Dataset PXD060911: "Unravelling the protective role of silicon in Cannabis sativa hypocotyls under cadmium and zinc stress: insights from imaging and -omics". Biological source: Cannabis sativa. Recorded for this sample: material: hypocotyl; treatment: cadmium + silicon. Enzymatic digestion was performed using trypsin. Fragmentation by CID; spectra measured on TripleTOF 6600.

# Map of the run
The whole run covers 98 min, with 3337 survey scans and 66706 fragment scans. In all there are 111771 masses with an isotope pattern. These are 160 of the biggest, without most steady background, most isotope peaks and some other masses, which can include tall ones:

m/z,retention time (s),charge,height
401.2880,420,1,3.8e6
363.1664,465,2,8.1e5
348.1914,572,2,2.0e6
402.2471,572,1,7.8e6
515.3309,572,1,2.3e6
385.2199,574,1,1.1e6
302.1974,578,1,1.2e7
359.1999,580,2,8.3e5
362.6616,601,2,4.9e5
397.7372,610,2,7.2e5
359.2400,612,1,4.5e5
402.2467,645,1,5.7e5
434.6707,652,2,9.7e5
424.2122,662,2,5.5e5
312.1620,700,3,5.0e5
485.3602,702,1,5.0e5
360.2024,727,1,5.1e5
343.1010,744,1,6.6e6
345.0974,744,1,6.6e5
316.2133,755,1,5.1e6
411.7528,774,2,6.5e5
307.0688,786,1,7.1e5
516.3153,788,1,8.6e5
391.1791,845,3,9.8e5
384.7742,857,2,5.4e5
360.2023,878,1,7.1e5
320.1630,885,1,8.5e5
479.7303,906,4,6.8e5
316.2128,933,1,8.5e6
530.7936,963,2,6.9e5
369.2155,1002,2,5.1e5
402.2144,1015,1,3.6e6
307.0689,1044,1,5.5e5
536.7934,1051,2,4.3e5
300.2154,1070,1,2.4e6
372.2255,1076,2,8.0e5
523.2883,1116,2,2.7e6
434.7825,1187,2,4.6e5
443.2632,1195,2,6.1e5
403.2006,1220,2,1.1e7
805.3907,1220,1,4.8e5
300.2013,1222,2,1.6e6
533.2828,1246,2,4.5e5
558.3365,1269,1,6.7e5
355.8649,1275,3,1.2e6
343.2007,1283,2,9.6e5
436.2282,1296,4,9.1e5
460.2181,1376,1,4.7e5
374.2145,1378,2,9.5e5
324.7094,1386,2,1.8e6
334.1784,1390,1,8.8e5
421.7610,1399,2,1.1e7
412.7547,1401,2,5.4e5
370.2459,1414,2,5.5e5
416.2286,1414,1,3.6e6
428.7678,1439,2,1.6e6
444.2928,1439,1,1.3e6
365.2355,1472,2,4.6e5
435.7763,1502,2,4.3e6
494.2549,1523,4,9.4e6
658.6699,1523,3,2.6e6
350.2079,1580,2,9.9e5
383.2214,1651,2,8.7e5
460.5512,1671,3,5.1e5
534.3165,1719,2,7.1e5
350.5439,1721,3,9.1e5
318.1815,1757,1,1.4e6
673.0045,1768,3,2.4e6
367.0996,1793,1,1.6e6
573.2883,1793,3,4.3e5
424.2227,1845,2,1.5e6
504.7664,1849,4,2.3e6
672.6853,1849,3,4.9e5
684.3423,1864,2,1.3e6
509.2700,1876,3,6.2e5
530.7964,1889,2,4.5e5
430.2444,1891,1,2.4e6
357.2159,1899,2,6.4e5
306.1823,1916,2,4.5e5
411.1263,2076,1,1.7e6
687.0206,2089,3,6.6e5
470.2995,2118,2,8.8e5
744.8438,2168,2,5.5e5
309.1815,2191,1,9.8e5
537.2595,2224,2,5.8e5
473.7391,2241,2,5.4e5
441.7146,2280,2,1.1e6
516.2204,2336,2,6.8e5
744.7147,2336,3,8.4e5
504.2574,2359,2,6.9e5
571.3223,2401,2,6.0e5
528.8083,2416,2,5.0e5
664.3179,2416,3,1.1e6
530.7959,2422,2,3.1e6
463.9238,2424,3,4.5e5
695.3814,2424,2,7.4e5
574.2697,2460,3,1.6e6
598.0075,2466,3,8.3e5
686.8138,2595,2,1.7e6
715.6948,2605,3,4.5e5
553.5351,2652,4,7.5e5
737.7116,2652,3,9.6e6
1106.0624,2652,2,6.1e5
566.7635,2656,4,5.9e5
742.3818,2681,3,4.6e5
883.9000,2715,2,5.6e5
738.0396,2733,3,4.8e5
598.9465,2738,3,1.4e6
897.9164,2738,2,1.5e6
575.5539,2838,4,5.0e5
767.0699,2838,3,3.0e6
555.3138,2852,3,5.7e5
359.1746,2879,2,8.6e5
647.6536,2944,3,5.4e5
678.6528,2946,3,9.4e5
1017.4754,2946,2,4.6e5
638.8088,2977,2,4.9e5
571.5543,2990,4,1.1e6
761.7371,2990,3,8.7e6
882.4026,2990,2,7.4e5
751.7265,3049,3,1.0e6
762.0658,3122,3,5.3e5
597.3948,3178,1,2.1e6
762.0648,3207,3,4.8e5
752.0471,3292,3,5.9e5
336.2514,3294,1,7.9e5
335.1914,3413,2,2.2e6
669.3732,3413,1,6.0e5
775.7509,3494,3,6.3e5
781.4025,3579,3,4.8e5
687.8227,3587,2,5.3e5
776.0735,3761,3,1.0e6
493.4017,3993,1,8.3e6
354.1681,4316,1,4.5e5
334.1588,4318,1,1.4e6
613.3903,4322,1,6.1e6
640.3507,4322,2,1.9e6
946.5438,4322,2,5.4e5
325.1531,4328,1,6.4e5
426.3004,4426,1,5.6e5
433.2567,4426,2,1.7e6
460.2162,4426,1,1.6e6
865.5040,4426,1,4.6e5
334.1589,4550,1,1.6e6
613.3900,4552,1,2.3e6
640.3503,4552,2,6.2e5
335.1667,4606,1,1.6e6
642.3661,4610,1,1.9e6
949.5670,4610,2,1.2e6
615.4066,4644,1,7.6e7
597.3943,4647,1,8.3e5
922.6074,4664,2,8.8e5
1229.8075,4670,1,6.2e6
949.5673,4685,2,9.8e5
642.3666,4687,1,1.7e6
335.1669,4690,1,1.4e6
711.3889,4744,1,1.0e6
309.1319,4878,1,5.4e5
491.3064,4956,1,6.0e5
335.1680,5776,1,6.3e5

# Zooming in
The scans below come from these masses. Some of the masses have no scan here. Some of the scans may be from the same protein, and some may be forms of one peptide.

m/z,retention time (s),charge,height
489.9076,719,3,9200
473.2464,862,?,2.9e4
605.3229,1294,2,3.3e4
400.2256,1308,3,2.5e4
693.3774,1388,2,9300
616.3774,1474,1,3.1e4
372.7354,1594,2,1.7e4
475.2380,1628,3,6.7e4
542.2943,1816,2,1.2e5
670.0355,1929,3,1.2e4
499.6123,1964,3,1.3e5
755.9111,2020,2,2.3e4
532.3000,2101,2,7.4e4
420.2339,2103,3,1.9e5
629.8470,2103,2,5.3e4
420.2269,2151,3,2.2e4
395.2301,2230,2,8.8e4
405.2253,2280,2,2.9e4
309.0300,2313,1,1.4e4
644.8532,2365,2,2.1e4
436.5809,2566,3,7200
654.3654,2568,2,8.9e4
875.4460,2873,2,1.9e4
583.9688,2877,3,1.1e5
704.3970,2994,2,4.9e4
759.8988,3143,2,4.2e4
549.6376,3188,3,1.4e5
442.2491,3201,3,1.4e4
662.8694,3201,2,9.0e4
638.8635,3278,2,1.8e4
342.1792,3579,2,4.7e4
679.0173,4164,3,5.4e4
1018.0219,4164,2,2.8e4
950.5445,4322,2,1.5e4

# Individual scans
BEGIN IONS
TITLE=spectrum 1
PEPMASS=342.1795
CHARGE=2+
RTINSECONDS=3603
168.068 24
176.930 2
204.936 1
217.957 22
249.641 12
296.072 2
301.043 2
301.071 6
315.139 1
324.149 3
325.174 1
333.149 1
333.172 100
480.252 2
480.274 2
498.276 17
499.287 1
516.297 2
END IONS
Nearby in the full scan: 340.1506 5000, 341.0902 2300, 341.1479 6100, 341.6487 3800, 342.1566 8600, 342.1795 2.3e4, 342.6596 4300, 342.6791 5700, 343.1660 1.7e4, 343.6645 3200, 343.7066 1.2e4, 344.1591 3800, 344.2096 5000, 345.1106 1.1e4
Assignment: not identified

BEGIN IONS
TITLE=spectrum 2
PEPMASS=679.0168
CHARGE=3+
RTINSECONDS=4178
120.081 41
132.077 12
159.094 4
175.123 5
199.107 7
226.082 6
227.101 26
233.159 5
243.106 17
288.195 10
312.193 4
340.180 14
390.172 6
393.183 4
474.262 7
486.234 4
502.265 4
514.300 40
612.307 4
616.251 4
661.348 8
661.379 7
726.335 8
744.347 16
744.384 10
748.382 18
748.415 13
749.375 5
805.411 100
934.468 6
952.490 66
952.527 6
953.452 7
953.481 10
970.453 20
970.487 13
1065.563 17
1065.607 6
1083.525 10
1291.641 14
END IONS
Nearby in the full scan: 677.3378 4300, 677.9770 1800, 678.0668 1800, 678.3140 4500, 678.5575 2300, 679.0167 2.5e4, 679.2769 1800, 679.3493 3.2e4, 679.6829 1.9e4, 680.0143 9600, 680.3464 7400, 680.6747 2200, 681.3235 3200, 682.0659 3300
Assignment: NQFSGPLPEIFGSFPELR (90%)
From: Leucine-rich repeat-containing N-terminal plant-type domain-containing protein (G4B88_026661, A0A7J6DNR7)
What each peak is:
y2	288.195
y4	514.300
y5	661.348
y6	748.382
y7	805.411
y8	952.490
y9	1065.563
y11	1291.641
b2	243.106
b3	390.172
b7	744.347
b9	970.453
b10	1083.525
y8-18	934.468
b2-17	226.082
b7-18	726.335
internal-PE-28	199.107
internal-PE	227.101
internal-LPE	340.180
immonium F	120.081

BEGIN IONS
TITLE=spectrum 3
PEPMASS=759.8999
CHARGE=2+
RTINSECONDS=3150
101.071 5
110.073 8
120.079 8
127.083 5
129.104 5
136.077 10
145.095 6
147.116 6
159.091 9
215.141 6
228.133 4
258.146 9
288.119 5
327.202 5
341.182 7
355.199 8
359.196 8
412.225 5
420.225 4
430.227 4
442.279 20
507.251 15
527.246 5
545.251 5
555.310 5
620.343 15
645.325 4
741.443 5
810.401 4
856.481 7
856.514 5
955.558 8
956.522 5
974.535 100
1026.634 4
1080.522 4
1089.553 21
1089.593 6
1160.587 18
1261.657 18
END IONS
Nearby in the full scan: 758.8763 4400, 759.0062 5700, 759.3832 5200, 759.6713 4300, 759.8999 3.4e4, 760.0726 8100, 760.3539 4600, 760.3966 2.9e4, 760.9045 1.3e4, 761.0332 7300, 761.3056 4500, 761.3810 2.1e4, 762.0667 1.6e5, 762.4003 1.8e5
Assignment: SGITADPSGILSSWK (99%)
From: Leucine-rich repeat-containing N-terminal plant-type domain-containing protein (G4B88_026661, A0A7J6DNR7)
What each peak is:
y1	147.116
y3	420.225
y4	507.251
y5	620.343
y9	974.535
y10	1089.553
y11	1160.587
y12	1261.657
b3	258.146
b4	359.196
b5	430.227
b6	545.251
y1-18	129.104
y9-18	956.522
b4-18	341.182
b5-18	412.225
b6-18	527.246
internal-IT	215.141
internal-TAD	288.119
internal-PSGI	355.199
immonium W	159.091

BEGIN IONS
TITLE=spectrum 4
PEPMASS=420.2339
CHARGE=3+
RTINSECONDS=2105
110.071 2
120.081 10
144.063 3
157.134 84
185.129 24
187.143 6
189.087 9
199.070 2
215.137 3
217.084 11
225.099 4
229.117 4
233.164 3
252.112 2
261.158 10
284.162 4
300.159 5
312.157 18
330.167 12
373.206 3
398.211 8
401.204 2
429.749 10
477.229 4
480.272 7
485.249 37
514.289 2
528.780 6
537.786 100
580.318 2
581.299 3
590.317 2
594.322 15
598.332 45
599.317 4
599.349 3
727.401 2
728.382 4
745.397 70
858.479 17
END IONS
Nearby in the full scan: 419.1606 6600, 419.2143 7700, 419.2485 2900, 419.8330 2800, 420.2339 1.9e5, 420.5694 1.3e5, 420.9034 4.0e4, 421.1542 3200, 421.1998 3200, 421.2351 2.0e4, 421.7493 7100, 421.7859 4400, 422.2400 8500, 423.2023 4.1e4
Assignment: ALDTLFLSHNK (99%)
From: Leucine-rich repeat-containing N-terminal plant-type domain-containing protein (G4B88_026661, A0A7J6DNR7)
What each peak is:
y2	261.158
y3	398.211
y4	485.249
y5	598.332
y6	745.397
y6^2	373.206
y7	858.479
y7^2	429.749
y8^2	480.272
y9^2	537.786
y10^2	594.322
b2	185.129
b3	300.159
b4	401.204
b5	514.289
y5-18	580.318
y5-17	581.299
y6-18	727.401
y6-17	728.382
y9-18^2	528.780
a2	157.134
internal-TL-28	187.143
internal-DT-28	189.087
internal-DT-18	199.070
internal-TL	215.137
internal-DT	217.084
internal-SH	225.099
internal-LD	229.117
internal-HN	252.112
internal-LDT-18	312.157
internal-LDT	330.167
immonium H	110.071
immonium F	120.081

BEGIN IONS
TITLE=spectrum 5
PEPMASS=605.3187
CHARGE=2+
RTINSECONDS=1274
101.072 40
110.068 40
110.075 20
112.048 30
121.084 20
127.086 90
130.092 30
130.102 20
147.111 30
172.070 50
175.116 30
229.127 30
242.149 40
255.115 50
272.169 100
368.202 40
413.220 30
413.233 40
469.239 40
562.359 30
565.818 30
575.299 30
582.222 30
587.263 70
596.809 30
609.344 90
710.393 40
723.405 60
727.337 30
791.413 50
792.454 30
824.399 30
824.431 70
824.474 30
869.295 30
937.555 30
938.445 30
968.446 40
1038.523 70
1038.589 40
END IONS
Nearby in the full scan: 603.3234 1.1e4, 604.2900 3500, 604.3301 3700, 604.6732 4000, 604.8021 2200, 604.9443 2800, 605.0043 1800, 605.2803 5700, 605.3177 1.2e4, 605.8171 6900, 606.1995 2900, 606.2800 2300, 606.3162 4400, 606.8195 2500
Assignment: LQQLENPDPR (90%)
From: mitochondrial processing peptidase (G4B88_027337, A0A7J6HQN3)
What each peak is:
y1	175.116
y2	272.169
y6	727.337
b2	242.149
b8	938.445
precursor-17^2	596.809

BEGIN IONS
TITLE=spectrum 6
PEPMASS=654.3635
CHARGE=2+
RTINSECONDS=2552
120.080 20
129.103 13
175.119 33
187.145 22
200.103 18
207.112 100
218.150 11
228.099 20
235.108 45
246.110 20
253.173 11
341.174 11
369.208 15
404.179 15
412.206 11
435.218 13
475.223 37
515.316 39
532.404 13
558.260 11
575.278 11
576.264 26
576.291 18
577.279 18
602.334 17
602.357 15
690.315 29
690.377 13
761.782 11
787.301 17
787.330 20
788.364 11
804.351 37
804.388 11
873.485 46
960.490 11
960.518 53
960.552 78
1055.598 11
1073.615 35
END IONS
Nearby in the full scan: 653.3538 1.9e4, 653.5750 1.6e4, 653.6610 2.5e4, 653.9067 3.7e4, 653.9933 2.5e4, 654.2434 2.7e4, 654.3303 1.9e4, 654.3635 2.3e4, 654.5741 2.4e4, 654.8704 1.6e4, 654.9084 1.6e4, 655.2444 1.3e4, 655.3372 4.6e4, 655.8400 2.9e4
Assignment: SFLSGTISPSLAK (99%)
From: Leucine-rich repeat-containing N-terminal plant-type domain-containing protein (G4B88_026661, A0A7J6DNR7)
What each peak is:
y2	218.150
y5	515.316
y6	602.357
y10	960.552
y11	1073.615
b2	235.108
b4	435.218
y1-18	129.103
y11-18	1055.598
y12-17^2	602.334
b6-18	575.278
a2	207.112
internal-SGT-18	228.099
internal-SGT	246.110
immonium F	120.080

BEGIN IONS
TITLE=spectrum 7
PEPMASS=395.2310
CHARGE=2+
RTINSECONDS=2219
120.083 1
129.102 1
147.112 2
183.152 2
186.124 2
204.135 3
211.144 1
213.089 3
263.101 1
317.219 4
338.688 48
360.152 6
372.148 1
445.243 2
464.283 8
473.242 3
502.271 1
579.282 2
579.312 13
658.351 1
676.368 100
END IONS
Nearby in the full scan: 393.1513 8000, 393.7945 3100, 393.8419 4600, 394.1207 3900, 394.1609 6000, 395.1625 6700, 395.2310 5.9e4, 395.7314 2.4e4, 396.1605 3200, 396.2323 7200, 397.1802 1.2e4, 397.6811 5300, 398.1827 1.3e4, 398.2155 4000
Assignment: IPDFLGK (99%)
From: Leucine-rich repeat-containing N-terminal plant-type domain-containing protein (G4B88_026661, A0A7J6DNR7)
What each peak is:
y1	147.112
y2	204.135
y3	317.219
y4	464.283
y5	579.312
y6	676.368
y6^2	338.688
b2	211.144
b4	473.242
y1-18	129.102
y2-18	186.124
y6-18	658.351
a2	183.152
a4	445.243
internal-PD	213.089
internal-DF	263.101
immonium F	120.083

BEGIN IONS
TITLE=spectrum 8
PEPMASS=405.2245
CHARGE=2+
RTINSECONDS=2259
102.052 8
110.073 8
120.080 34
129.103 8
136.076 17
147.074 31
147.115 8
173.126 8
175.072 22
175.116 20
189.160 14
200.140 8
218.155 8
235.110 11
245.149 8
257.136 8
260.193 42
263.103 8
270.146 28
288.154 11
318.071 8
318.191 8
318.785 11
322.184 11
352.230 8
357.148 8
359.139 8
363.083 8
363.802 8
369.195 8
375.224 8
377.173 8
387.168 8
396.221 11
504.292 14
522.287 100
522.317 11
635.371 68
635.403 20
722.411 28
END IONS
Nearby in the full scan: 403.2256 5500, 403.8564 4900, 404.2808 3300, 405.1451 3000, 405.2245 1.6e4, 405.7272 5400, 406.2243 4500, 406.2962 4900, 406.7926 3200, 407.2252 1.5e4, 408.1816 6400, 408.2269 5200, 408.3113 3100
Assignment: SSLFDLK (50%); SSIFDLK (50%)
Mass alone cannot separate the I and L versions.
From: non-specific serine/threonine protein kinase (G4B88_008477, A0A7J6E9K1)
What each peak is under the best match:
y1	147.115
y2	260.193
y3	375.224
y4	522.287
y5	635.371
y5^2	318.191
y6	722.411
b2	175.072
b3	288.154
y1-18	129.103
b3-18	270.146
a2	147.074
precursor-18^2	396.221
internal-FD	263.103
immonium F	120.080

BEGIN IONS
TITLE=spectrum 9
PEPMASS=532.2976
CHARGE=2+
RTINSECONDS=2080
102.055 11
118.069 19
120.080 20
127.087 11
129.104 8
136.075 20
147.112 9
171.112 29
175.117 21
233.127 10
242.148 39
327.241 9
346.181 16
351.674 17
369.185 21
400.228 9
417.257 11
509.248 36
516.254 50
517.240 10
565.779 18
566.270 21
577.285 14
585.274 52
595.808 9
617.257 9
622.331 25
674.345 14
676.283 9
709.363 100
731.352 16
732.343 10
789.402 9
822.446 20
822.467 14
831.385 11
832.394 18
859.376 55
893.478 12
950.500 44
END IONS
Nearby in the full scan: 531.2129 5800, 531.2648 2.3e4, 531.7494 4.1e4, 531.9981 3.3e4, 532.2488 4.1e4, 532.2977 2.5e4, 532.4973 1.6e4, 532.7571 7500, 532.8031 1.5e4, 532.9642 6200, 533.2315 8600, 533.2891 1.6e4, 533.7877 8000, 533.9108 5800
Assignment: LGALSLYGNR (99%)
From: Leucine-rich repeat-containing N-terminal plant-type domain-containing protein (G4B88_026661, A0A7J6DNR7)
What each peak is:
y1	175.117
y3	346.181
y4	509.248
y5	622.331
y6	709.363
y7	822.446
y8	893.478
y9	950.500
b2	171.112
b3	242.148
immonium Y	136.075

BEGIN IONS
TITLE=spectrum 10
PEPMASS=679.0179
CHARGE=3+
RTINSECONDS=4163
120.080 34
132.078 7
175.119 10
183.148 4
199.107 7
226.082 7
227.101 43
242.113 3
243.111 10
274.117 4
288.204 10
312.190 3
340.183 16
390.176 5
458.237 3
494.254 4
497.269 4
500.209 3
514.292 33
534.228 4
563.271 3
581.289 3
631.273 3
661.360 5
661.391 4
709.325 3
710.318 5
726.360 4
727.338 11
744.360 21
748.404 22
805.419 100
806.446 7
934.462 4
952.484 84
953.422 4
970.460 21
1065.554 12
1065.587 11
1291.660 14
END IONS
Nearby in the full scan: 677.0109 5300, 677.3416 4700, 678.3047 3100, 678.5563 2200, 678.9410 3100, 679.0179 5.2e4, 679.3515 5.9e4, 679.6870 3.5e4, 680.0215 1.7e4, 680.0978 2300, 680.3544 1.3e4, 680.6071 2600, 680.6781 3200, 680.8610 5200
Same precursor as scan 2 and at about the same time. The peaks in common include that scan's b3, b7, b9, y4, y5, y7, y8 and y11.
Assignment: NQFSGPLPEIFGSFPELR (99%)
From: Leucine-rich repeat-containing N-terminal plant-type domain-containing protein (G4B88_026661, A0A7J6DNR7)
What each peak is:
y1	175.119
y2	288.204
y4	514.292
y5	661.360
y6	748.404
y7	805.419
y8	952.484
y9	1065.587
y11	1291.660
b2	243.111
b3	390.176
b5	534.228
b6	631.273
b7	744.360
b9	970.460
y4-17	497.269
y8-18	934.462
b2-17	226.082
b7-18	726.360
b7-17	727.338
b9-17	953.422
b10-18	1065.554
internal-PE-28	199.107
internal-PE	227.101
internal-SGP	242.113
internal-LPE	340.183
immonium F	120.080

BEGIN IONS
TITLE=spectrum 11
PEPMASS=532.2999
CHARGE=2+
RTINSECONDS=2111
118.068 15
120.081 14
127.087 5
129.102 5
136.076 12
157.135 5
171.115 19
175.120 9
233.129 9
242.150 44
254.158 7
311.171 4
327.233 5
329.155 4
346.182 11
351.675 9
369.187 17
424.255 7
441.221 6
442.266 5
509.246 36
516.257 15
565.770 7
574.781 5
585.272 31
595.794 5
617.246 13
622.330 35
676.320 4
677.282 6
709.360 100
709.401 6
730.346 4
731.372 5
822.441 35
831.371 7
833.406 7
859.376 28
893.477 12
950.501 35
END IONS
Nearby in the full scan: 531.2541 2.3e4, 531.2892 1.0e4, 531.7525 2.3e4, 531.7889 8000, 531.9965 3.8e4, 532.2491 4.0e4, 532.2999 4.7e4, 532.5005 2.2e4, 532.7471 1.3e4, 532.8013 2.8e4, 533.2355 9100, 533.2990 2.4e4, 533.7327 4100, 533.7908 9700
The same precursor as scan 9. Shared peaks include that scan's y1, y3, y4, y5, y6, y7, y8 and y9.
Assignment: LGALSLYGNR (99%)
From: Leucine-rich repeat-containing N-terminal plant-type domain-containing protein (G4B88_026661, A0A7J6DNR7)
What each peak is:
y1	175.120
y3	346.182
y4	509.246
y5	622.330
y6	709.360
y7	822.441
y8	893.477
y9	950.501
b2	171.115
b3	242.150
b5	442.266
y3-17	329.155
b5-18	424.255
immonium Y	136.076

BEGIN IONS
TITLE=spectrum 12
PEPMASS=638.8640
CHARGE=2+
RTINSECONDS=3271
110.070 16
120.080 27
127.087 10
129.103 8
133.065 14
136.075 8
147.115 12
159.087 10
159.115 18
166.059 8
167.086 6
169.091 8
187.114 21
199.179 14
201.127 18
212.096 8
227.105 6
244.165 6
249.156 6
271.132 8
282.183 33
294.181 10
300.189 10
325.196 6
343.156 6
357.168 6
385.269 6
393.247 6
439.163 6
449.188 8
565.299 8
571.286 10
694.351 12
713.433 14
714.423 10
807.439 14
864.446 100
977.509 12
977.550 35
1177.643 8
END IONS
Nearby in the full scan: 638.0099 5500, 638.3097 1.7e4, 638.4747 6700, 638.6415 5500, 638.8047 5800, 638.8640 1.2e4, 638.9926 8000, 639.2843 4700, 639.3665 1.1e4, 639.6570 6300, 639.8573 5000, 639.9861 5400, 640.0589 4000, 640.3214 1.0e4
Assignment: VSLIGIEGDVFK (99%)
From: Bet v I/Major latex protein domain-containing protein (LOC115699451, A0ABZ3NP34)
What each peak is:
y1	147.115
y2	294.181
y3	393.247
y5	565.299
y6	694.351
y7	807.439
y8	864.446
y11	1177.643
b3	300.189
y1-18	129.103
b3-18	282.183
a2	159.115
immonium F	120.080

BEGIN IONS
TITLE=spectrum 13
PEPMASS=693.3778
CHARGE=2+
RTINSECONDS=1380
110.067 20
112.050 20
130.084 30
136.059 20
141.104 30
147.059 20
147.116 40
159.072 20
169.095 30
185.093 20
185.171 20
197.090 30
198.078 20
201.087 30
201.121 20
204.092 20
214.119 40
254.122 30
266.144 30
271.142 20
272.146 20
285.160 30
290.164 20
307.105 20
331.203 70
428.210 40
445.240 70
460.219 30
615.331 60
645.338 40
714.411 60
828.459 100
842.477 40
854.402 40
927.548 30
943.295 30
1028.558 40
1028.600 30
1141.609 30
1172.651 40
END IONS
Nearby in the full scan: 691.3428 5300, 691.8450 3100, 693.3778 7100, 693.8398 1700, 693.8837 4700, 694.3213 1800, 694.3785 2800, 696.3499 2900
Assignment: VNGSTVNVGINPSK (99%)
From: KOW domain-containing protein (LOC115713026, A0AB40EAJ1)
What each peak is:
y1	147.116
y3	331.203
y4	445.240
y7	714.411
y8	828.459
y10	1028.558
b2	214.119
b3	271.142
y4-17	428.210
b2-17	197.090

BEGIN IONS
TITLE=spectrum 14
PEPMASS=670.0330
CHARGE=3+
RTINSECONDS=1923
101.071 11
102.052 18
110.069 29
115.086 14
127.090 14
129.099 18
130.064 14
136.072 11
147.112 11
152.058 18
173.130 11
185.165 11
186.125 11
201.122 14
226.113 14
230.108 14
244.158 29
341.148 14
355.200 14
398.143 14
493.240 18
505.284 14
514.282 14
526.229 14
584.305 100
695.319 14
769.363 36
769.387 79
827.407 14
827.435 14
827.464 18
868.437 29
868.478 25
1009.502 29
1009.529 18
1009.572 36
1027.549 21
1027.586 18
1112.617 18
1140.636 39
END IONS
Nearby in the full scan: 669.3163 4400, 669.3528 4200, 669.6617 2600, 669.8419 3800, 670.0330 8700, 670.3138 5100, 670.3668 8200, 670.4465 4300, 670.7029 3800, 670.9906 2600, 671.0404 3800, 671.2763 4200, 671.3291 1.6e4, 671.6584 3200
Assignment: INNRVTELSLVGQPDQPK (90%)
From: Leucine-rich repeat-containing N-terminal plant-type domain-containing protein (G4B88_026661, A0A7J6DNR7)
What each peak is:
y1	147.112
y5	584.305
y7	769.387
y8	868.437
b7	827.435
b9	1027.549
b9^2	514.282
b10	1140.636
y3-17	355.200
b9-18	1009.529
b9-18^2	505.284
internal-VT-28	173.130
internal-VT	201.122
internal-QPD	341.148
immonium Q	101.071

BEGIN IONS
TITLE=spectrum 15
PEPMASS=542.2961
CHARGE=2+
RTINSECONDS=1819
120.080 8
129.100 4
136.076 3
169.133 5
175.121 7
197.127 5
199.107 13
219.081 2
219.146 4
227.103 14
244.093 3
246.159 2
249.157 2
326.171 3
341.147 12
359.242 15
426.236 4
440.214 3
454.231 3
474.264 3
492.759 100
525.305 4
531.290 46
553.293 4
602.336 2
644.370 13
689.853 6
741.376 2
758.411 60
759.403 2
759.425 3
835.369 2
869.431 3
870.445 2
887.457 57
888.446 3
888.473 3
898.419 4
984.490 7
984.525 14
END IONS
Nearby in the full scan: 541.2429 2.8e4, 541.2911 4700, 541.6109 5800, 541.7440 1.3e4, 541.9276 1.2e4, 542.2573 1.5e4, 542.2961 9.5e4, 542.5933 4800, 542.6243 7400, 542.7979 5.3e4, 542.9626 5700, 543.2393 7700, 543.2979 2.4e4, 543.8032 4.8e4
Assignment: VPENIGDLAR (99%)
From: Leucine-rich repeat-containing N-terminal plant-type domain-containing protein (G4B88_026661, A0A7J6DNR7)
What each peak is:
y1	175.121
y2	246.159
y3	359.242
y4	474.264
y5	531.290
y6	644.370
y7	758.411
y8	887.457
y9	984.525
y9^2	492.759
b2	197.127
b3	326.171
b4	440.214
b5	553.293
y7-17	741.376
y8-18	869.431
y8-17	870.445
a2	169.133
a5	525.305
internal-PE-28	199.107
internal-PE	227.103
internal-EN	244.093
internal-PEN	341.147
internal-PENI	454.231

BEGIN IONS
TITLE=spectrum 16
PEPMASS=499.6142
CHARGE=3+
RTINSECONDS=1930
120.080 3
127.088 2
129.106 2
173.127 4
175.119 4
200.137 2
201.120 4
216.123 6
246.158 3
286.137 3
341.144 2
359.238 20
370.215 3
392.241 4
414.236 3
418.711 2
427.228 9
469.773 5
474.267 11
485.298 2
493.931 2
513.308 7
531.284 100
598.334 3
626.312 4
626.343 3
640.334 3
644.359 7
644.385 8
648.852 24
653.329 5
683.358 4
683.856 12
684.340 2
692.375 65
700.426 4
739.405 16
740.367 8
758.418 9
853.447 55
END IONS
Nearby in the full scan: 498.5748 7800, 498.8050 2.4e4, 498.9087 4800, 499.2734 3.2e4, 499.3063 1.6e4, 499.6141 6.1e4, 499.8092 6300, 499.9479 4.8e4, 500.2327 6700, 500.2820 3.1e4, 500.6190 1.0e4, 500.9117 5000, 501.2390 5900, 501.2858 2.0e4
Compared with scan 15, this peptide measures about 413.24 Da heavier. Shared peaks include that scan's y1, y2, y3, y4, y5, y6 and y7. Moved by the same mass: scan 15's b3 to 739.405 (b7 here), b4 to 853.447 (b8 here).
Assignment: LSGRVPENIGDLAR (99%)
From: Leucine-rich repeat-containing N-terminal plant-type domain-containing protein (G4B88_026661, A0A7J6DNR7)
What each peak is:
y1	175.119
y2	246.158
y3	359.238
y4	474.267
y5	531.284
y6	644.385
y7	758.418
y12^2	648.852
y13^2	692.375
b2	201.120
b5	513.308
b7	739.405
b7^2	370.215
b8	853.447
b8^2	427.228
b12^2	626.343
y12-17^2	640.334
y13-18^2	683.358
y13-17^2	683.856
b8-17^2	418.711
a2	173.127
precursor-17^3	493.931
internal-IGD	286.137
internal-PEN	341.144

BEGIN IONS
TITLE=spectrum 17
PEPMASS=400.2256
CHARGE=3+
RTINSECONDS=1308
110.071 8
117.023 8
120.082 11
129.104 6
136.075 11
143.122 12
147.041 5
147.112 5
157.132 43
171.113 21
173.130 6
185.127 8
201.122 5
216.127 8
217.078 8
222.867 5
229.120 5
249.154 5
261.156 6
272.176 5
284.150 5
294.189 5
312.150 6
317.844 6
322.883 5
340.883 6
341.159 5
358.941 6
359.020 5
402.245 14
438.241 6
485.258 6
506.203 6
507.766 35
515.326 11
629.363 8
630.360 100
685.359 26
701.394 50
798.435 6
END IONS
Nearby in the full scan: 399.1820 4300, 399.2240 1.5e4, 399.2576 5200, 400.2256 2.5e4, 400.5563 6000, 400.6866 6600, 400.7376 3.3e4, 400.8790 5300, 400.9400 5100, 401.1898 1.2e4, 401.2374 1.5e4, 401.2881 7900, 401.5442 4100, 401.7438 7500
Assignment: ALDTLSLSHNK (40%)
From: a variant or close relative of Leucine-rich repeat-containing N-terminal plant-type domain-containing protein (G4B88_026661, A0A7J6DNR7), if the peptide is right
What each peak is:
y1	147.112
y2	261.156
y6	685.359
y7	798.435
y9^2	507.766
b2	185.127
a2	157.132
immonium H	110.071

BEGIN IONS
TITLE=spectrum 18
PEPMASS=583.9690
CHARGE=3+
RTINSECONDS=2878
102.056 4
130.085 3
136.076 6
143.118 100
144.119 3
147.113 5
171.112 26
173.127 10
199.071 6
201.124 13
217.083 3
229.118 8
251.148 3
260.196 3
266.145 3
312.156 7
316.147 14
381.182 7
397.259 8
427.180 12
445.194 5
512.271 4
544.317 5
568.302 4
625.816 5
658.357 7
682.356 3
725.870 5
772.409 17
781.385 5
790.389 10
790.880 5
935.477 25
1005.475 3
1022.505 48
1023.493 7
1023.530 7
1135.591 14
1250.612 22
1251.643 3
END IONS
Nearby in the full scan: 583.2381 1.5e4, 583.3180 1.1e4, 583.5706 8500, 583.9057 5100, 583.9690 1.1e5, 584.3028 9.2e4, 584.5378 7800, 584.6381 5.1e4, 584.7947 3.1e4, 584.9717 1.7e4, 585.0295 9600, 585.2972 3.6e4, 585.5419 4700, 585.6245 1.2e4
Assignment: GIESLDLSYNNFHLK (99%)
From: Leucine-rich repeat-containing N-terminal plant-type domain-containing protein (G4B88_026661, A0A7J6DNR7)
What each peak is:
y1	147.113
y2	260.196
y3	397.259
y4	544.317
y5	658.357
y6	772.409
y7	935.477
y8	1022.505
y9	1135.591
y9^2	568.302
y10	1250.612
y10^2	625.816
y11^2	682.356
y12^2	725.870
y13^2	790.389
b2	171.112
y1-17	130.085
y8-17	1005.475
y13-18^2	781.385
a2	143.118
internal-SL-28	173.127
internal-ES-18	199.071
internal-SL	201.124
internal-ES	217.083
internal-LD	229.118
internal-HL	251.148
internal-ESLD	445.194
immonium E	102.056
immonium Y	136.076

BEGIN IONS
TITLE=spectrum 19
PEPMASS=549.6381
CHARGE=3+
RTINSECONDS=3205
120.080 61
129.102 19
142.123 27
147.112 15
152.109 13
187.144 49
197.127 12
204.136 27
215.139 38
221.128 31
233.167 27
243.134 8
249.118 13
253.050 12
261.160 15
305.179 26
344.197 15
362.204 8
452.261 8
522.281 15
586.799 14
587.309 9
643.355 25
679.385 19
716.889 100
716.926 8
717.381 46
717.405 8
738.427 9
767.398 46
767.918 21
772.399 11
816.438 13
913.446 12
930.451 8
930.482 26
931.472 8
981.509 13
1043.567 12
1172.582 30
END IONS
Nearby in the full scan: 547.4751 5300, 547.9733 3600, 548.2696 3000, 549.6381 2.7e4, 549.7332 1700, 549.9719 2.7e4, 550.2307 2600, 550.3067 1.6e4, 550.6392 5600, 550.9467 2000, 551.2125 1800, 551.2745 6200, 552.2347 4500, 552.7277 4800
Assignment: LTFLELNHNLFTGK (99%)
From: Leucine-rich repeat-containing N-terminal plant-type domain-containing protein (G4B88_026661, A0A7J6DNR7)
What each peak is:
y1	147.112
y2	204.136
y3	305.179
y6	679.385
y7	816.438
y8	930.482
y9	1043.567
y9^2	522.281
y10^2	586.799
y11^2	643.355
y12^2	716.889
y13^2	767.398
b2	215.139
b3	362.204
b6	717.405
y1-18	129.102
y8-17	913.446
b2-18	197.127
b3-18	344.197
a2	187.144
internal-FL-28	233.167
internal-LE	243.134
internal-FL	261.160
immonium F	120.080

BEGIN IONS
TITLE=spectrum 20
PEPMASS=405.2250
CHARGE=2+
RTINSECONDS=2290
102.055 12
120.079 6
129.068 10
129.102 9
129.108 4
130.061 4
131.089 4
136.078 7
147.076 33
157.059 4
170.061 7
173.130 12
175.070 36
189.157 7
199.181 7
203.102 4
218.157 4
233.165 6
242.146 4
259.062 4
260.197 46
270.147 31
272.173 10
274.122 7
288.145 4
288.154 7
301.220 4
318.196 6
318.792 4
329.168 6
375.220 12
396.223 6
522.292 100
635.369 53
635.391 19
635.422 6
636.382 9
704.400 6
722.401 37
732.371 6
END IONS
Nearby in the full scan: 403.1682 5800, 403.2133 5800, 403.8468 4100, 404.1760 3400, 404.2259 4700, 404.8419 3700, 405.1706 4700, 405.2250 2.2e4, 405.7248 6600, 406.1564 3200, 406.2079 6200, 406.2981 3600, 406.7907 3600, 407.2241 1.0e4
Assignment: SSLFDLK (45%); SSIFDLK (45%)
Mass alone cannot separate the I and L versions.
From: non-specific serine/threonine protein kinase (G4B88_008477, A0A7J6E9K1)
What each peak is under the best match:
y2	260.197
y3	375.220
y4	522.292
y5	635.369
y5^2	318.196
y6	722.401
b2	175.070
b3	288.154
y1-18	129.102
y6-18	704.400
b2-18	157.059
b3-18	270.147
a2	147.076
precursor-18^2	396.223
immonium F	120.079

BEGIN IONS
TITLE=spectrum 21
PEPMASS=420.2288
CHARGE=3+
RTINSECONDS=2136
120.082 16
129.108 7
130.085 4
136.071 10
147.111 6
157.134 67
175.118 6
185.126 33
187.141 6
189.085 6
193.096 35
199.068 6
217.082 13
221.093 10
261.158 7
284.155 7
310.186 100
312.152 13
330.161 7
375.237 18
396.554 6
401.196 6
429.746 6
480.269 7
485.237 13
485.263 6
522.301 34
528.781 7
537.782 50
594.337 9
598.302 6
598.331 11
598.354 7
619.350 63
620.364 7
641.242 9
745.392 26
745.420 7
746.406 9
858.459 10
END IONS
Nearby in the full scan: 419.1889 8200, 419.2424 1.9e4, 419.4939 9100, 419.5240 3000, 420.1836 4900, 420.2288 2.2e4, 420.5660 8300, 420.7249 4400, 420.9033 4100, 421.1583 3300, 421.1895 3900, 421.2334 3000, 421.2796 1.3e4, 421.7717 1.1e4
The same precursor as scan 4. Shared peaks include scan 4's b2, b4, y2, y5, y6, y7^2, y8^2 and y9^2.
Assignment: ALDTLFLSHNK (90%)
From: Leucine-rich repeat-containing N-terminal plant-type domain-containing protein (G4B88_026661, A0A7J6DNR7)
What each peak is:
y1	147.111
y2	261.158
y5	598.331
y6	745.392
y7^2	429.746
y8^2	480.269
y9^2	537.782
y10^3	396.554
b2	185.126
b4	401.196
y1-17	130.085
y9-18^2	528.781
a2	157.134
immonium F	120.082

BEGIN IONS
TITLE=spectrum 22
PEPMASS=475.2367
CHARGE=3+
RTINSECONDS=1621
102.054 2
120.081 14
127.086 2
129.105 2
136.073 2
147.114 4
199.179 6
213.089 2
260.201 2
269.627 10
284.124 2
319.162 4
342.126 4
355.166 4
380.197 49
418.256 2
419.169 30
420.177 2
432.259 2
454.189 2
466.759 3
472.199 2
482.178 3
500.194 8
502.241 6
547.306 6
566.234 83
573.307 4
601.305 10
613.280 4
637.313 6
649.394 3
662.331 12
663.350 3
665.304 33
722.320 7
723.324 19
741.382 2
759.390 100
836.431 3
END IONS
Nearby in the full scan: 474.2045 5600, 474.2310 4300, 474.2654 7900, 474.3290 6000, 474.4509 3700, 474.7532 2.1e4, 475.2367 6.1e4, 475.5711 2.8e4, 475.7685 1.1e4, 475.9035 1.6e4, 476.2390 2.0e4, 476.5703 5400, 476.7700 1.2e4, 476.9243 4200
Assignment: RM(+15.99)DFVPDESAIK (99%)
From: 40S ribosomal protein S17 (G4B88_005660, A0A7J6EFK0)
What each peak is:
y1	147.114
y5	547.306
y6	662.331
y7	759.390
y7^2	380.197
b3	419.169
b4	566.234
b5	665.304
y7-18	741.382
b4-64	502.241
b5-64	601.305
a5	637.313
internal-PDE	342.126
internal-PDESA	500.194
internal-PDESAI	613.280
immonium E	102.054
immonium F	120.081

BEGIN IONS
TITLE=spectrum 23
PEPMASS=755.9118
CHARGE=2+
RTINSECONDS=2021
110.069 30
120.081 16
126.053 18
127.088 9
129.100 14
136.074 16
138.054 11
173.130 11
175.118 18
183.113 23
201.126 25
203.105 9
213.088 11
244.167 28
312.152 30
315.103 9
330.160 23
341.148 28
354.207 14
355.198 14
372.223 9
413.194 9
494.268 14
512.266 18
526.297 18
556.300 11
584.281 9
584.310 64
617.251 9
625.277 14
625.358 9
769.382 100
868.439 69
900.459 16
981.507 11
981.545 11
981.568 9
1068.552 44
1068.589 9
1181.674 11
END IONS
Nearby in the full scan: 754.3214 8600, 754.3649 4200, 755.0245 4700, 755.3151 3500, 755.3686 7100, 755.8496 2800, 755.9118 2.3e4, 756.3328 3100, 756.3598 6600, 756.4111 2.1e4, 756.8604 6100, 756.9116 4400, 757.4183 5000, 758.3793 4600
Relative to scan 14, the neutral mass is about 497.27 Da lighter. The peaks in common include scan 14's y5, y7 and y8. Moved by the same mass: that scan's b7 to 330.160 (b3 here).
Assignment: VTELSLVGQPDQPK (99%)
From: Leucine-rich repeat-containing N-terminal plant-type domain-containing protein (G4B88_026661, A0A7J6DNR7)
What each peak is:
y2	244.167
y3	372.223
y5	584.310
y7	769.382
y8	868.439
y9	981.545
y10	1068.552
y11	1181.674
b2	201.126
b3	330.160
y3-17	355.198
b2-18	183.113
b3-18	312.152
b5-18	512.266
b6-18	625.358
a2	173.130
internal-PD	213.088
internal-QPD	341.148

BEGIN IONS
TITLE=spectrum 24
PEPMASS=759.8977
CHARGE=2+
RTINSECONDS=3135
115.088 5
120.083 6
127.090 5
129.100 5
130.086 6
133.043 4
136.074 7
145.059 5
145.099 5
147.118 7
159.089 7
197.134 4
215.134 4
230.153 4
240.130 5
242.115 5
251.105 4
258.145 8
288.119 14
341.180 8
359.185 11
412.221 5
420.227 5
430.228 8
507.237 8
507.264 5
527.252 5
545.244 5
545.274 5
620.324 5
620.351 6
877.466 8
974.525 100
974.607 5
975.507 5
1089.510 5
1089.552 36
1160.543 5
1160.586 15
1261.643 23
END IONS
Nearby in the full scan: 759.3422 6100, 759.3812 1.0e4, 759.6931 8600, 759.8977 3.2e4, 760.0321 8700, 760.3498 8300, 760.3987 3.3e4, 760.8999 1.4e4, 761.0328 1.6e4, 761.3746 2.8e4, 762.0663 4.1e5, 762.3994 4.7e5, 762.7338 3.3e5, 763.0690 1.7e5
The same precursor as scan 3 and at about the same time. Recurring here: scan 3's b3, b5, y3, y5, y9, y10, y11 and y12.
Assignment: SGITADPSGILSSWK (99%)
From: Leucine-rich repeat-containing N-terminal plant-type domain-containing protein (G4B88_026661, A0A7J6DNR7)
What each peak is:
y3	420.227
y4	507.264
y5	620.351
y8	877.466
y9	974.525
y10	1089.552
y10^2	545.274
y11	1160.586
y12	1261.643
b2	145.059
b3	258.145
b5	430.228
y1-18	129.100
y1-17	130.086
b3-18	240.130
b4-18	341.180
b5-18	412.221
b6-18	527.252
a3	230.153
internal-TAD	288.119
immonium W	159.089

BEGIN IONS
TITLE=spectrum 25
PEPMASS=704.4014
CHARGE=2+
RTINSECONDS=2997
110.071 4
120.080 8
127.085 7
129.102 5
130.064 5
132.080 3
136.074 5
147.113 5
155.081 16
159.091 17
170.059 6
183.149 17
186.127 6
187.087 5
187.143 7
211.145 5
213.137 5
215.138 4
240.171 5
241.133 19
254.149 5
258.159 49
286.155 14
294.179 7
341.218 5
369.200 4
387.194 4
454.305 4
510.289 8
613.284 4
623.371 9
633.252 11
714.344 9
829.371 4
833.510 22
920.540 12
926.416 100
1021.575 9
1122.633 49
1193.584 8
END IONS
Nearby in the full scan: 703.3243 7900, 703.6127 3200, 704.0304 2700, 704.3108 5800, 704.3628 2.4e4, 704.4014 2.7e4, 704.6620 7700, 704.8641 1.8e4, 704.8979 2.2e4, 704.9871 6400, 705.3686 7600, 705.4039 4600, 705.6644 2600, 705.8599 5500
Assignment: WVTTSPIIYSLK (99%)
From: Leucine-rich repeat-containing N-terminal plant-type domain-containing protein (G4B88_026661, A0A7J6DNR7)
What each peak is:
y1	147.113
y4	510.289
y5	623.371
y7	833.510
y8	920.540
y9	1021.575
y10	1122.633
b2	286.155
y1-18	129.102
a2	258.159
immonium Y	136.074
immonium W	159.091

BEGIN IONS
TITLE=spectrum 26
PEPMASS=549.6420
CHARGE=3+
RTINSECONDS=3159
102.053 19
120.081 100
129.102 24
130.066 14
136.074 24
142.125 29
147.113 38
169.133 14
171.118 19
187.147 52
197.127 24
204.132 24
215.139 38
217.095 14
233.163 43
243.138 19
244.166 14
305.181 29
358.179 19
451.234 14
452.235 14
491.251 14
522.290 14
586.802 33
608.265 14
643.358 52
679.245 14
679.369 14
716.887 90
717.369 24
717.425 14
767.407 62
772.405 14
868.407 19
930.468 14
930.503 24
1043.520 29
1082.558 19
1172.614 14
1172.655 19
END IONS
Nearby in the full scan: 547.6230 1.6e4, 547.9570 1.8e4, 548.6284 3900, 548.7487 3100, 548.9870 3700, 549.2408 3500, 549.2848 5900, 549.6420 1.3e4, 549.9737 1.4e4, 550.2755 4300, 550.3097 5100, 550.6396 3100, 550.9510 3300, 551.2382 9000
The same precursor as scan 19. Shared peaks include that scan's y3, y6, y8, y9^2, y10^2, y11^2, y12^2 and y13^2.
Assignment: LTFLELNHNLFTGK (99%)
From: Leucine-rich repeat-containing N-terminal plant-type domain-containing protein (G4B88_026661, A0A7J6DNR7)
What each peak is:
y1	147.113
y2	204.132
y3	305.181
y6	679.369
y8	930.468
y9^2	522.290
y10	1172.614
y10^2	586.802
y11^2	643.358
y12^2	716.887
y13^2	767.407
b2	215.139
b6	717.425
b9	1082.558
y1-18	129.102
b2-18	197.127
a2	187.147
internal-TFLE	491.251
immonium F	120.081

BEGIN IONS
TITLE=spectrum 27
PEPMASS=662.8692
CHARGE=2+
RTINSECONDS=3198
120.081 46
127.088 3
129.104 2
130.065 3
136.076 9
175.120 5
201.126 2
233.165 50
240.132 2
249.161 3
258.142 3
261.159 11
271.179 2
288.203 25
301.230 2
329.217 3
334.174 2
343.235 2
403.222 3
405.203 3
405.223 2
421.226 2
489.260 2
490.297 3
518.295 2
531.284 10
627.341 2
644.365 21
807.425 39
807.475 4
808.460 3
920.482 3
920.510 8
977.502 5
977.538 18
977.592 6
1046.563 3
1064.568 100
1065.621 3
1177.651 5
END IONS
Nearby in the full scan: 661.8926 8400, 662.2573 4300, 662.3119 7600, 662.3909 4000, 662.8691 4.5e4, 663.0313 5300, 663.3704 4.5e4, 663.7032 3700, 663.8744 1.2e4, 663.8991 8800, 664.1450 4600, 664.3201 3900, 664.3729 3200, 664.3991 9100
Assignment: FLSGLYLQDLR (99%)
From: Leucine-rich repeat-containing N-terminal plant-type domain-containing protein (G4B88_026661, A0A7J6DNR7)
What each peak is:
y1	175.120
y2	288.203
y3	403.222
y4	531.284
y5	644.365
y6	807.425
y7	920.510
y8	977.538
y9	1064.568
y10	1177.651
b2	261.159
b4	405.203
b5	518.295
y2-17	271.179
y5-17	627.341
y9-18	1046.563
a2	233.165
a5	490.297
internal-LSG-18	240.132
internal-LSG	258.142
internal-GLY	334.174
immonium F	120.081
immonium Y	136.076

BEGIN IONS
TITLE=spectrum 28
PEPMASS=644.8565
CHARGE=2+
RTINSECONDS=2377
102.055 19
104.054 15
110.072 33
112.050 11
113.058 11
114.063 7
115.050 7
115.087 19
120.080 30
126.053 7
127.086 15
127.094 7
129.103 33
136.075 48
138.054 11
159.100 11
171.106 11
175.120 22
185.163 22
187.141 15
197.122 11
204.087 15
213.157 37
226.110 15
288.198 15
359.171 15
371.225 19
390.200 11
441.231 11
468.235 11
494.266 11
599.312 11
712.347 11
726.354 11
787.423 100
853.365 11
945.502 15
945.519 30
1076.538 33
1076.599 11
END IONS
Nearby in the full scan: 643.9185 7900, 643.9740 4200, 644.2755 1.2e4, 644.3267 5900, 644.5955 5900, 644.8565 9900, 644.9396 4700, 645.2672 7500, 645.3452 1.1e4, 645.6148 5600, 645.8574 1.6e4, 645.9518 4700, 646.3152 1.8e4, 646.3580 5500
Assignment: VLMSAPLSSDLR (80%)
From: KOW domain-containing protein (LOC115713026, A0AB40EAJ1), if the peptide is right
What each peak is:
y1	175.120
y2	288.198
y7	787.423
y9	945.502
y10	1076.538
b2	213.157
b6	599.312
a2	185.163
immonium M	104.054

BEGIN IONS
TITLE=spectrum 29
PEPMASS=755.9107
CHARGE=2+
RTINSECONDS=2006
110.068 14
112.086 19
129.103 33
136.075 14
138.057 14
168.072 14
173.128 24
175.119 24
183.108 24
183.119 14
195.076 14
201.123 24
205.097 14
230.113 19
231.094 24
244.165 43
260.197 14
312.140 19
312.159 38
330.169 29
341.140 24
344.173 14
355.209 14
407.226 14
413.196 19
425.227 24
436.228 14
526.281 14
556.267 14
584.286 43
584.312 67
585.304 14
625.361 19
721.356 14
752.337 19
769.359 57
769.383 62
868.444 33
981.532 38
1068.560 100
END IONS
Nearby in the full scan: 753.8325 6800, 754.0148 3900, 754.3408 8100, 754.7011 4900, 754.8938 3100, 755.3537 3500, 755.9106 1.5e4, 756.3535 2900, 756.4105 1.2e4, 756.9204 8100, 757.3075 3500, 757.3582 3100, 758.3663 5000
Same precursor as scan 23 and at about the same time. Recurring here: scan 23's b2, b3, y2, y5, y7, y8, y9 and y10.
Assignment: VTELSLVGQPDQPK (99%)
From: Leucine-rich repeat-containing N-terminal plant-type domain-containing protein (G4B88_026661, A0A7J6DNR7)
What each peak is:
y2	244.165
y5	584.312
y7	769.383
y8	868.444
y9	981.532
y10	1068.560
b2	201.123
b3	330.169
y1-18	129.103
y10-17^2	526.281
b3-18	312.159
b6-18	625.361
a2	173.128

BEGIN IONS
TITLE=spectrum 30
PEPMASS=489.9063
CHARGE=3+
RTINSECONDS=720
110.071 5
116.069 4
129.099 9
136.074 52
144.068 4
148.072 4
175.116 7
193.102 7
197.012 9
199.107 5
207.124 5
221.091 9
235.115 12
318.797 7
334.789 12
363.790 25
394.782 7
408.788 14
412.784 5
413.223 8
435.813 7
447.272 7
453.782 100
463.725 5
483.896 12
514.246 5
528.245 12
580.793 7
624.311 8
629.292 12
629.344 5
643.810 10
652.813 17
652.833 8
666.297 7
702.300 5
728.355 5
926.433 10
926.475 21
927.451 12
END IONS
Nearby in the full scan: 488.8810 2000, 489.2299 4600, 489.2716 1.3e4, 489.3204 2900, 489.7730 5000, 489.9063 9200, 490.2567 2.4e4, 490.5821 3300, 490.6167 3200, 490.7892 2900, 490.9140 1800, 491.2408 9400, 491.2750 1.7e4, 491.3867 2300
Assignment: YGSPHPTVTDHTR (99%)
From: mitochondrial processing peptidase (G4B88_027337, A0A7J6HQN3)
What each peak is:
y1	175.116
y3	413.223
y4	528.245
y5	629.292
y6	728.355
y8	926.475
y8^2	463.725
y10^2	580.793
y11^2	624.311
y12^2	652.813
b2	221.091
y12-18^2	643.810
precursor-18^3	483.896
internal-PTVTD	514.246
immonium H	110.071
immonium Y	136.074

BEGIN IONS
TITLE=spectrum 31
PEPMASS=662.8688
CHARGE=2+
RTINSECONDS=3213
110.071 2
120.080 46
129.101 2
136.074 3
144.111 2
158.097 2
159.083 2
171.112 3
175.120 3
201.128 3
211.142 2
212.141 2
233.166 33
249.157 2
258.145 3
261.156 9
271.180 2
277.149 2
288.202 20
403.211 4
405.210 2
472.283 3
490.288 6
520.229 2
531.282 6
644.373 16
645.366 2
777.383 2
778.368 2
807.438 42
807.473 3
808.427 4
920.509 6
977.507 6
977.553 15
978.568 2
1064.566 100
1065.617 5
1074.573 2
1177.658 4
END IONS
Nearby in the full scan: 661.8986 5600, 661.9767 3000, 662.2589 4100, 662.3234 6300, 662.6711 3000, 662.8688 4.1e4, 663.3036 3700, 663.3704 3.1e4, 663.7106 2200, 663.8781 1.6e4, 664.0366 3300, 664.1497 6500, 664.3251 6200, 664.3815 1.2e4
Same precursor as scan 27 and at about the same time. The peaks in common include scan 27's y2, y4, y5, y6, y7, y8, y9 and y10.
Assignment: FLSGLYLQDLR (99%)
From: Leucine-rich repeat-containing N-terminal plant-type domain-containing protein (G4B88_026661, A0A7J6DNR7)
What each peak is:
y1	175.120
y2	288.202
y4	531.282
y5	644.373
y6	807.438
y7	920.509
y8	977.553
y9	1064.566
y10	1177.658
b2	261.156
b4	405.210
y2-17	271.180
a2	233.166
internal-GL	171.112
internal-LSG	258.145
immonium F	120.080
immonium Y	136.074

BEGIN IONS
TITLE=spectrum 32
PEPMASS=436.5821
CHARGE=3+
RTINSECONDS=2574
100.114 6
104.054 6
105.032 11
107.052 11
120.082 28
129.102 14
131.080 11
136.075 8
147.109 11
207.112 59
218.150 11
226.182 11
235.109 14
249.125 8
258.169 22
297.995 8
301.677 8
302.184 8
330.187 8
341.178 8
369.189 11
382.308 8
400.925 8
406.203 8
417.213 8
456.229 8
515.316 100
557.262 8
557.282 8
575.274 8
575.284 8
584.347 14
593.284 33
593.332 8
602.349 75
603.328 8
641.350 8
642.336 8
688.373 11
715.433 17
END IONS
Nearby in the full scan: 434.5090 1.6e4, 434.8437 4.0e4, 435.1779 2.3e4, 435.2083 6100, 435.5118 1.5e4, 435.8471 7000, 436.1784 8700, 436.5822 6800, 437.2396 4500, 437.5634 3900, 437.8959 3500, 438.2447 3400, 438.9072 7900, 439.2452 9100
Same neutral mass as scan 6, at another charge and at about the same time. The peaks in common include scan 6's b2, y2, y5 and y6.
Assignment: SFLSGTISPSLAK (90%)
From: Leucine-rich repeat-containing N-terminal plant-type domain-containing protein (G4B88_026661, A0A7J6DNR7)
What each peak is:
y2	218.150
y5	515.316
y6	602.349
y6^2	301.677
y7	715.433
b2	235.109
b6	593.284
y1-18	129.102
y6-18	584.347
b3-18	330.187
b4-18	417.213
b6-18	575.284
b7-18	688.373
a2	207.112
immonium F	120.082

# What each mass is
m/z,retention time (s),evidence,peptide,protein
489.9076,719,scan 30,YGSPHPTVTDHTR,mitochondrial processing peptidase (A0A7J6HQN3)
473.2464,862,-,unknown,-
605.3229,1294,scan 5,LQQLENPDPR,mitochondrial processing peptidase (A0A7J6HQN3)
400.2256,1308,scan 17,ALDTLSLSHNK (only a guess),"a variant or close relative of Leucine-rich repeat-containing N-terminal plant-type domain-containing protein (A0A7J6DNR7), if the peptide is right"
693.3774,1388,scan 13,VNGSTVNVGINPSK,KOW domain-containing protein (A0AB40EAJ1)
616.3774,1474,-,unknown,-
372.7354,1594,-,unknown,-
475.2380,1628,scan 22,RM(+15.99)DFVPDESAIK,40S ribosomal protein S17 (A0A7J6EFK0)
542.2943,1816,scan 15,VPENIGDLAR,Leucine-rich repeat-containing N-terminal plant-type domain-containing protein (A0A7J6DNR7)
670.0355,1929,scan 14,INNRVTELSLVGQPDQPK,Leucine-rich repeat-containing N-terminal plant-type domain-containing protein (A0A7J6DNR7)
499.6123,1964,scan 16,LSGRVPENIGDLAR,Leucine-rich repeat-containing N-terminal plant-type domain-containing protein (A0A7J6DNR7)
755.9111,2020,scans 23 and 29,VTELSLVGQPDQPK,Leucine-rich repeat-containing N-terminal plant-type domain-containing protein (A0A7J6DNR7)
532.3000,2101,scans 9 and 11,LGALSLYGNR,Leucine-rich repeat-containing N-terminal plant-type domain-containing protein (A0A7J6DNR7)
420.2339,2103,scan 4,ALDTLFLSHNK,Leucine-rich repeat-containing N-terminal plant-type domain-containing protein (A0A7J6DNR7)
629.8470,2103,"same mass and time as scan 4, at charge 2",ALDTLFLSHNK,Leucine-rich repeat-containing N-terminal plant-type domain-containing protein (A0A7J6DNR7)
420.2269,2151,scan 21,ALDTLFLSHNK,Leucine-rich repeat-containing N-terminal plant-type domain-containing protein (A0A7J6DNR7)
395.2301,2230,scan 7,IPDFLGK,Leucine-rich repeat-containing N-terminal plant-type domain-containing protein (A0A7J6DNR7)
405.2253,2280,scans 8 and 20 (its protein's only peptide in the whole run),SSLFDLK (I or L uncertain),non-specific serine/threonine protein kinase (A0A7J6E9K1) (rests on one peptide)
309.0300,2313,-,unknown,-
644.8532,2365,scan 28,VLMSAPLSSDLR (uncertain),"KOW domain-containing protein (A0AB40EAJ1), if the peptide is right"
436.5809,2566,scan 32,SFLSGTISPSLAK,Leucine-rich repeat-containing N-terminal plant-type domain-containing protein (A0A7J6DNR7)
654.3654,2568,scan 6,SFLSGTISPSLAK,Leucine-rich repeat-containing N-terminal plant-type domain-containing protein (A0A7J6DNR7)
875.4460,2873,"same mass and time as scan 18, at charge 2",GIESLDLSYNNFHLK,Leucine-rich repeat-containing N-terminal plant-type domain-containing protein (A0A7J6DNR7)
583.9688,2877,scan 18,GIESLDLSYNNFHLK,Leucine-rich repeat-containing N-terminal plant-type domain-containing protein (A0A7J6DNR7)
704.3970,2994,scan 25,WVTTSPIIYSLK,Leucine-rich repeat-containing N-terminal plant-type domain-containing protein (A0A7J6DNR7)
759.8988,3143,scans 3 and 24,SGITADPSGILSSWK,Leucine-rich repeat-containing N-terminal plant-type domain-containing protein (A0A7J6DNR7)
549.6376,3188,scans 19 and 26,LTFLELNHNLFTGK,Leucine-rich repeat-containing N-terminal plant-type domain-containing protein (A0A7J6DNR7)
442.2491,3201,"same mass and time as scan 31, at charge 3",FLSGLYLQDLR,Leucine-rich repeat-containing N-terminal plant-type domain-containing protein (A0A7J6DNR7)
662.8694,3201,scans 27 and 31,FLSGLYLQDLR,Leucine-rich repeat-containing N-terminal plant-type domain-containing protein (A0A7J6DNR7)
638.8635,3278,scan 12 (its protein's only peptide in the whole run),VSLIGIEGDVFK,Bet v I/Major latex protein domain-containing protein (A0ABZ3NP34) (rests on one peptide)
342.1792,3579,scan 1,unknown,-
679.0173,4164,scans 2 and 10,NQFSGPLPEIFGSFPELR,Leucine-rich repeat-containing N-terminal plant-type domain-containing protein (A0A7J6DNR7)
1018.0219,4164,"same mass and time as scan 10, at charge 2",NQFSGPLPEIFGSFPELR,Leucine-rich repeat-containing N-terminal plant-type domain-containing protein (A0A7J6DNR7)
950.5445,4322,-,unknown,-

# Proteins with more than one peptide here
- Scans 2, 3, 4, 6, 7, 9, 10, 11, 14, 15, 16, 18, 19, 21, 23, 24, 25, 26, 27, 29, 31 and 32: 14 peptides of Leucine-rich repeat-containing N-terminal plant-type domain-containing protein (G4B88_026661, A0A7J6DNR7). These scans cover residues 1744-1758, 1773-1803, 1806-1816, 1842-1865, 1912-1929, 1953-1973, 1976-1986, 2022-2036 and 2041-2052 of its 2181 residues. Scan 17 may belong here too.
- Scans 5 and 30: 2 peptides of mitochondrial processing peptidase (G4B88_027337, A0A7J6HQN3). These scans cover residues 67-76 and 80-92 of its 782 residues.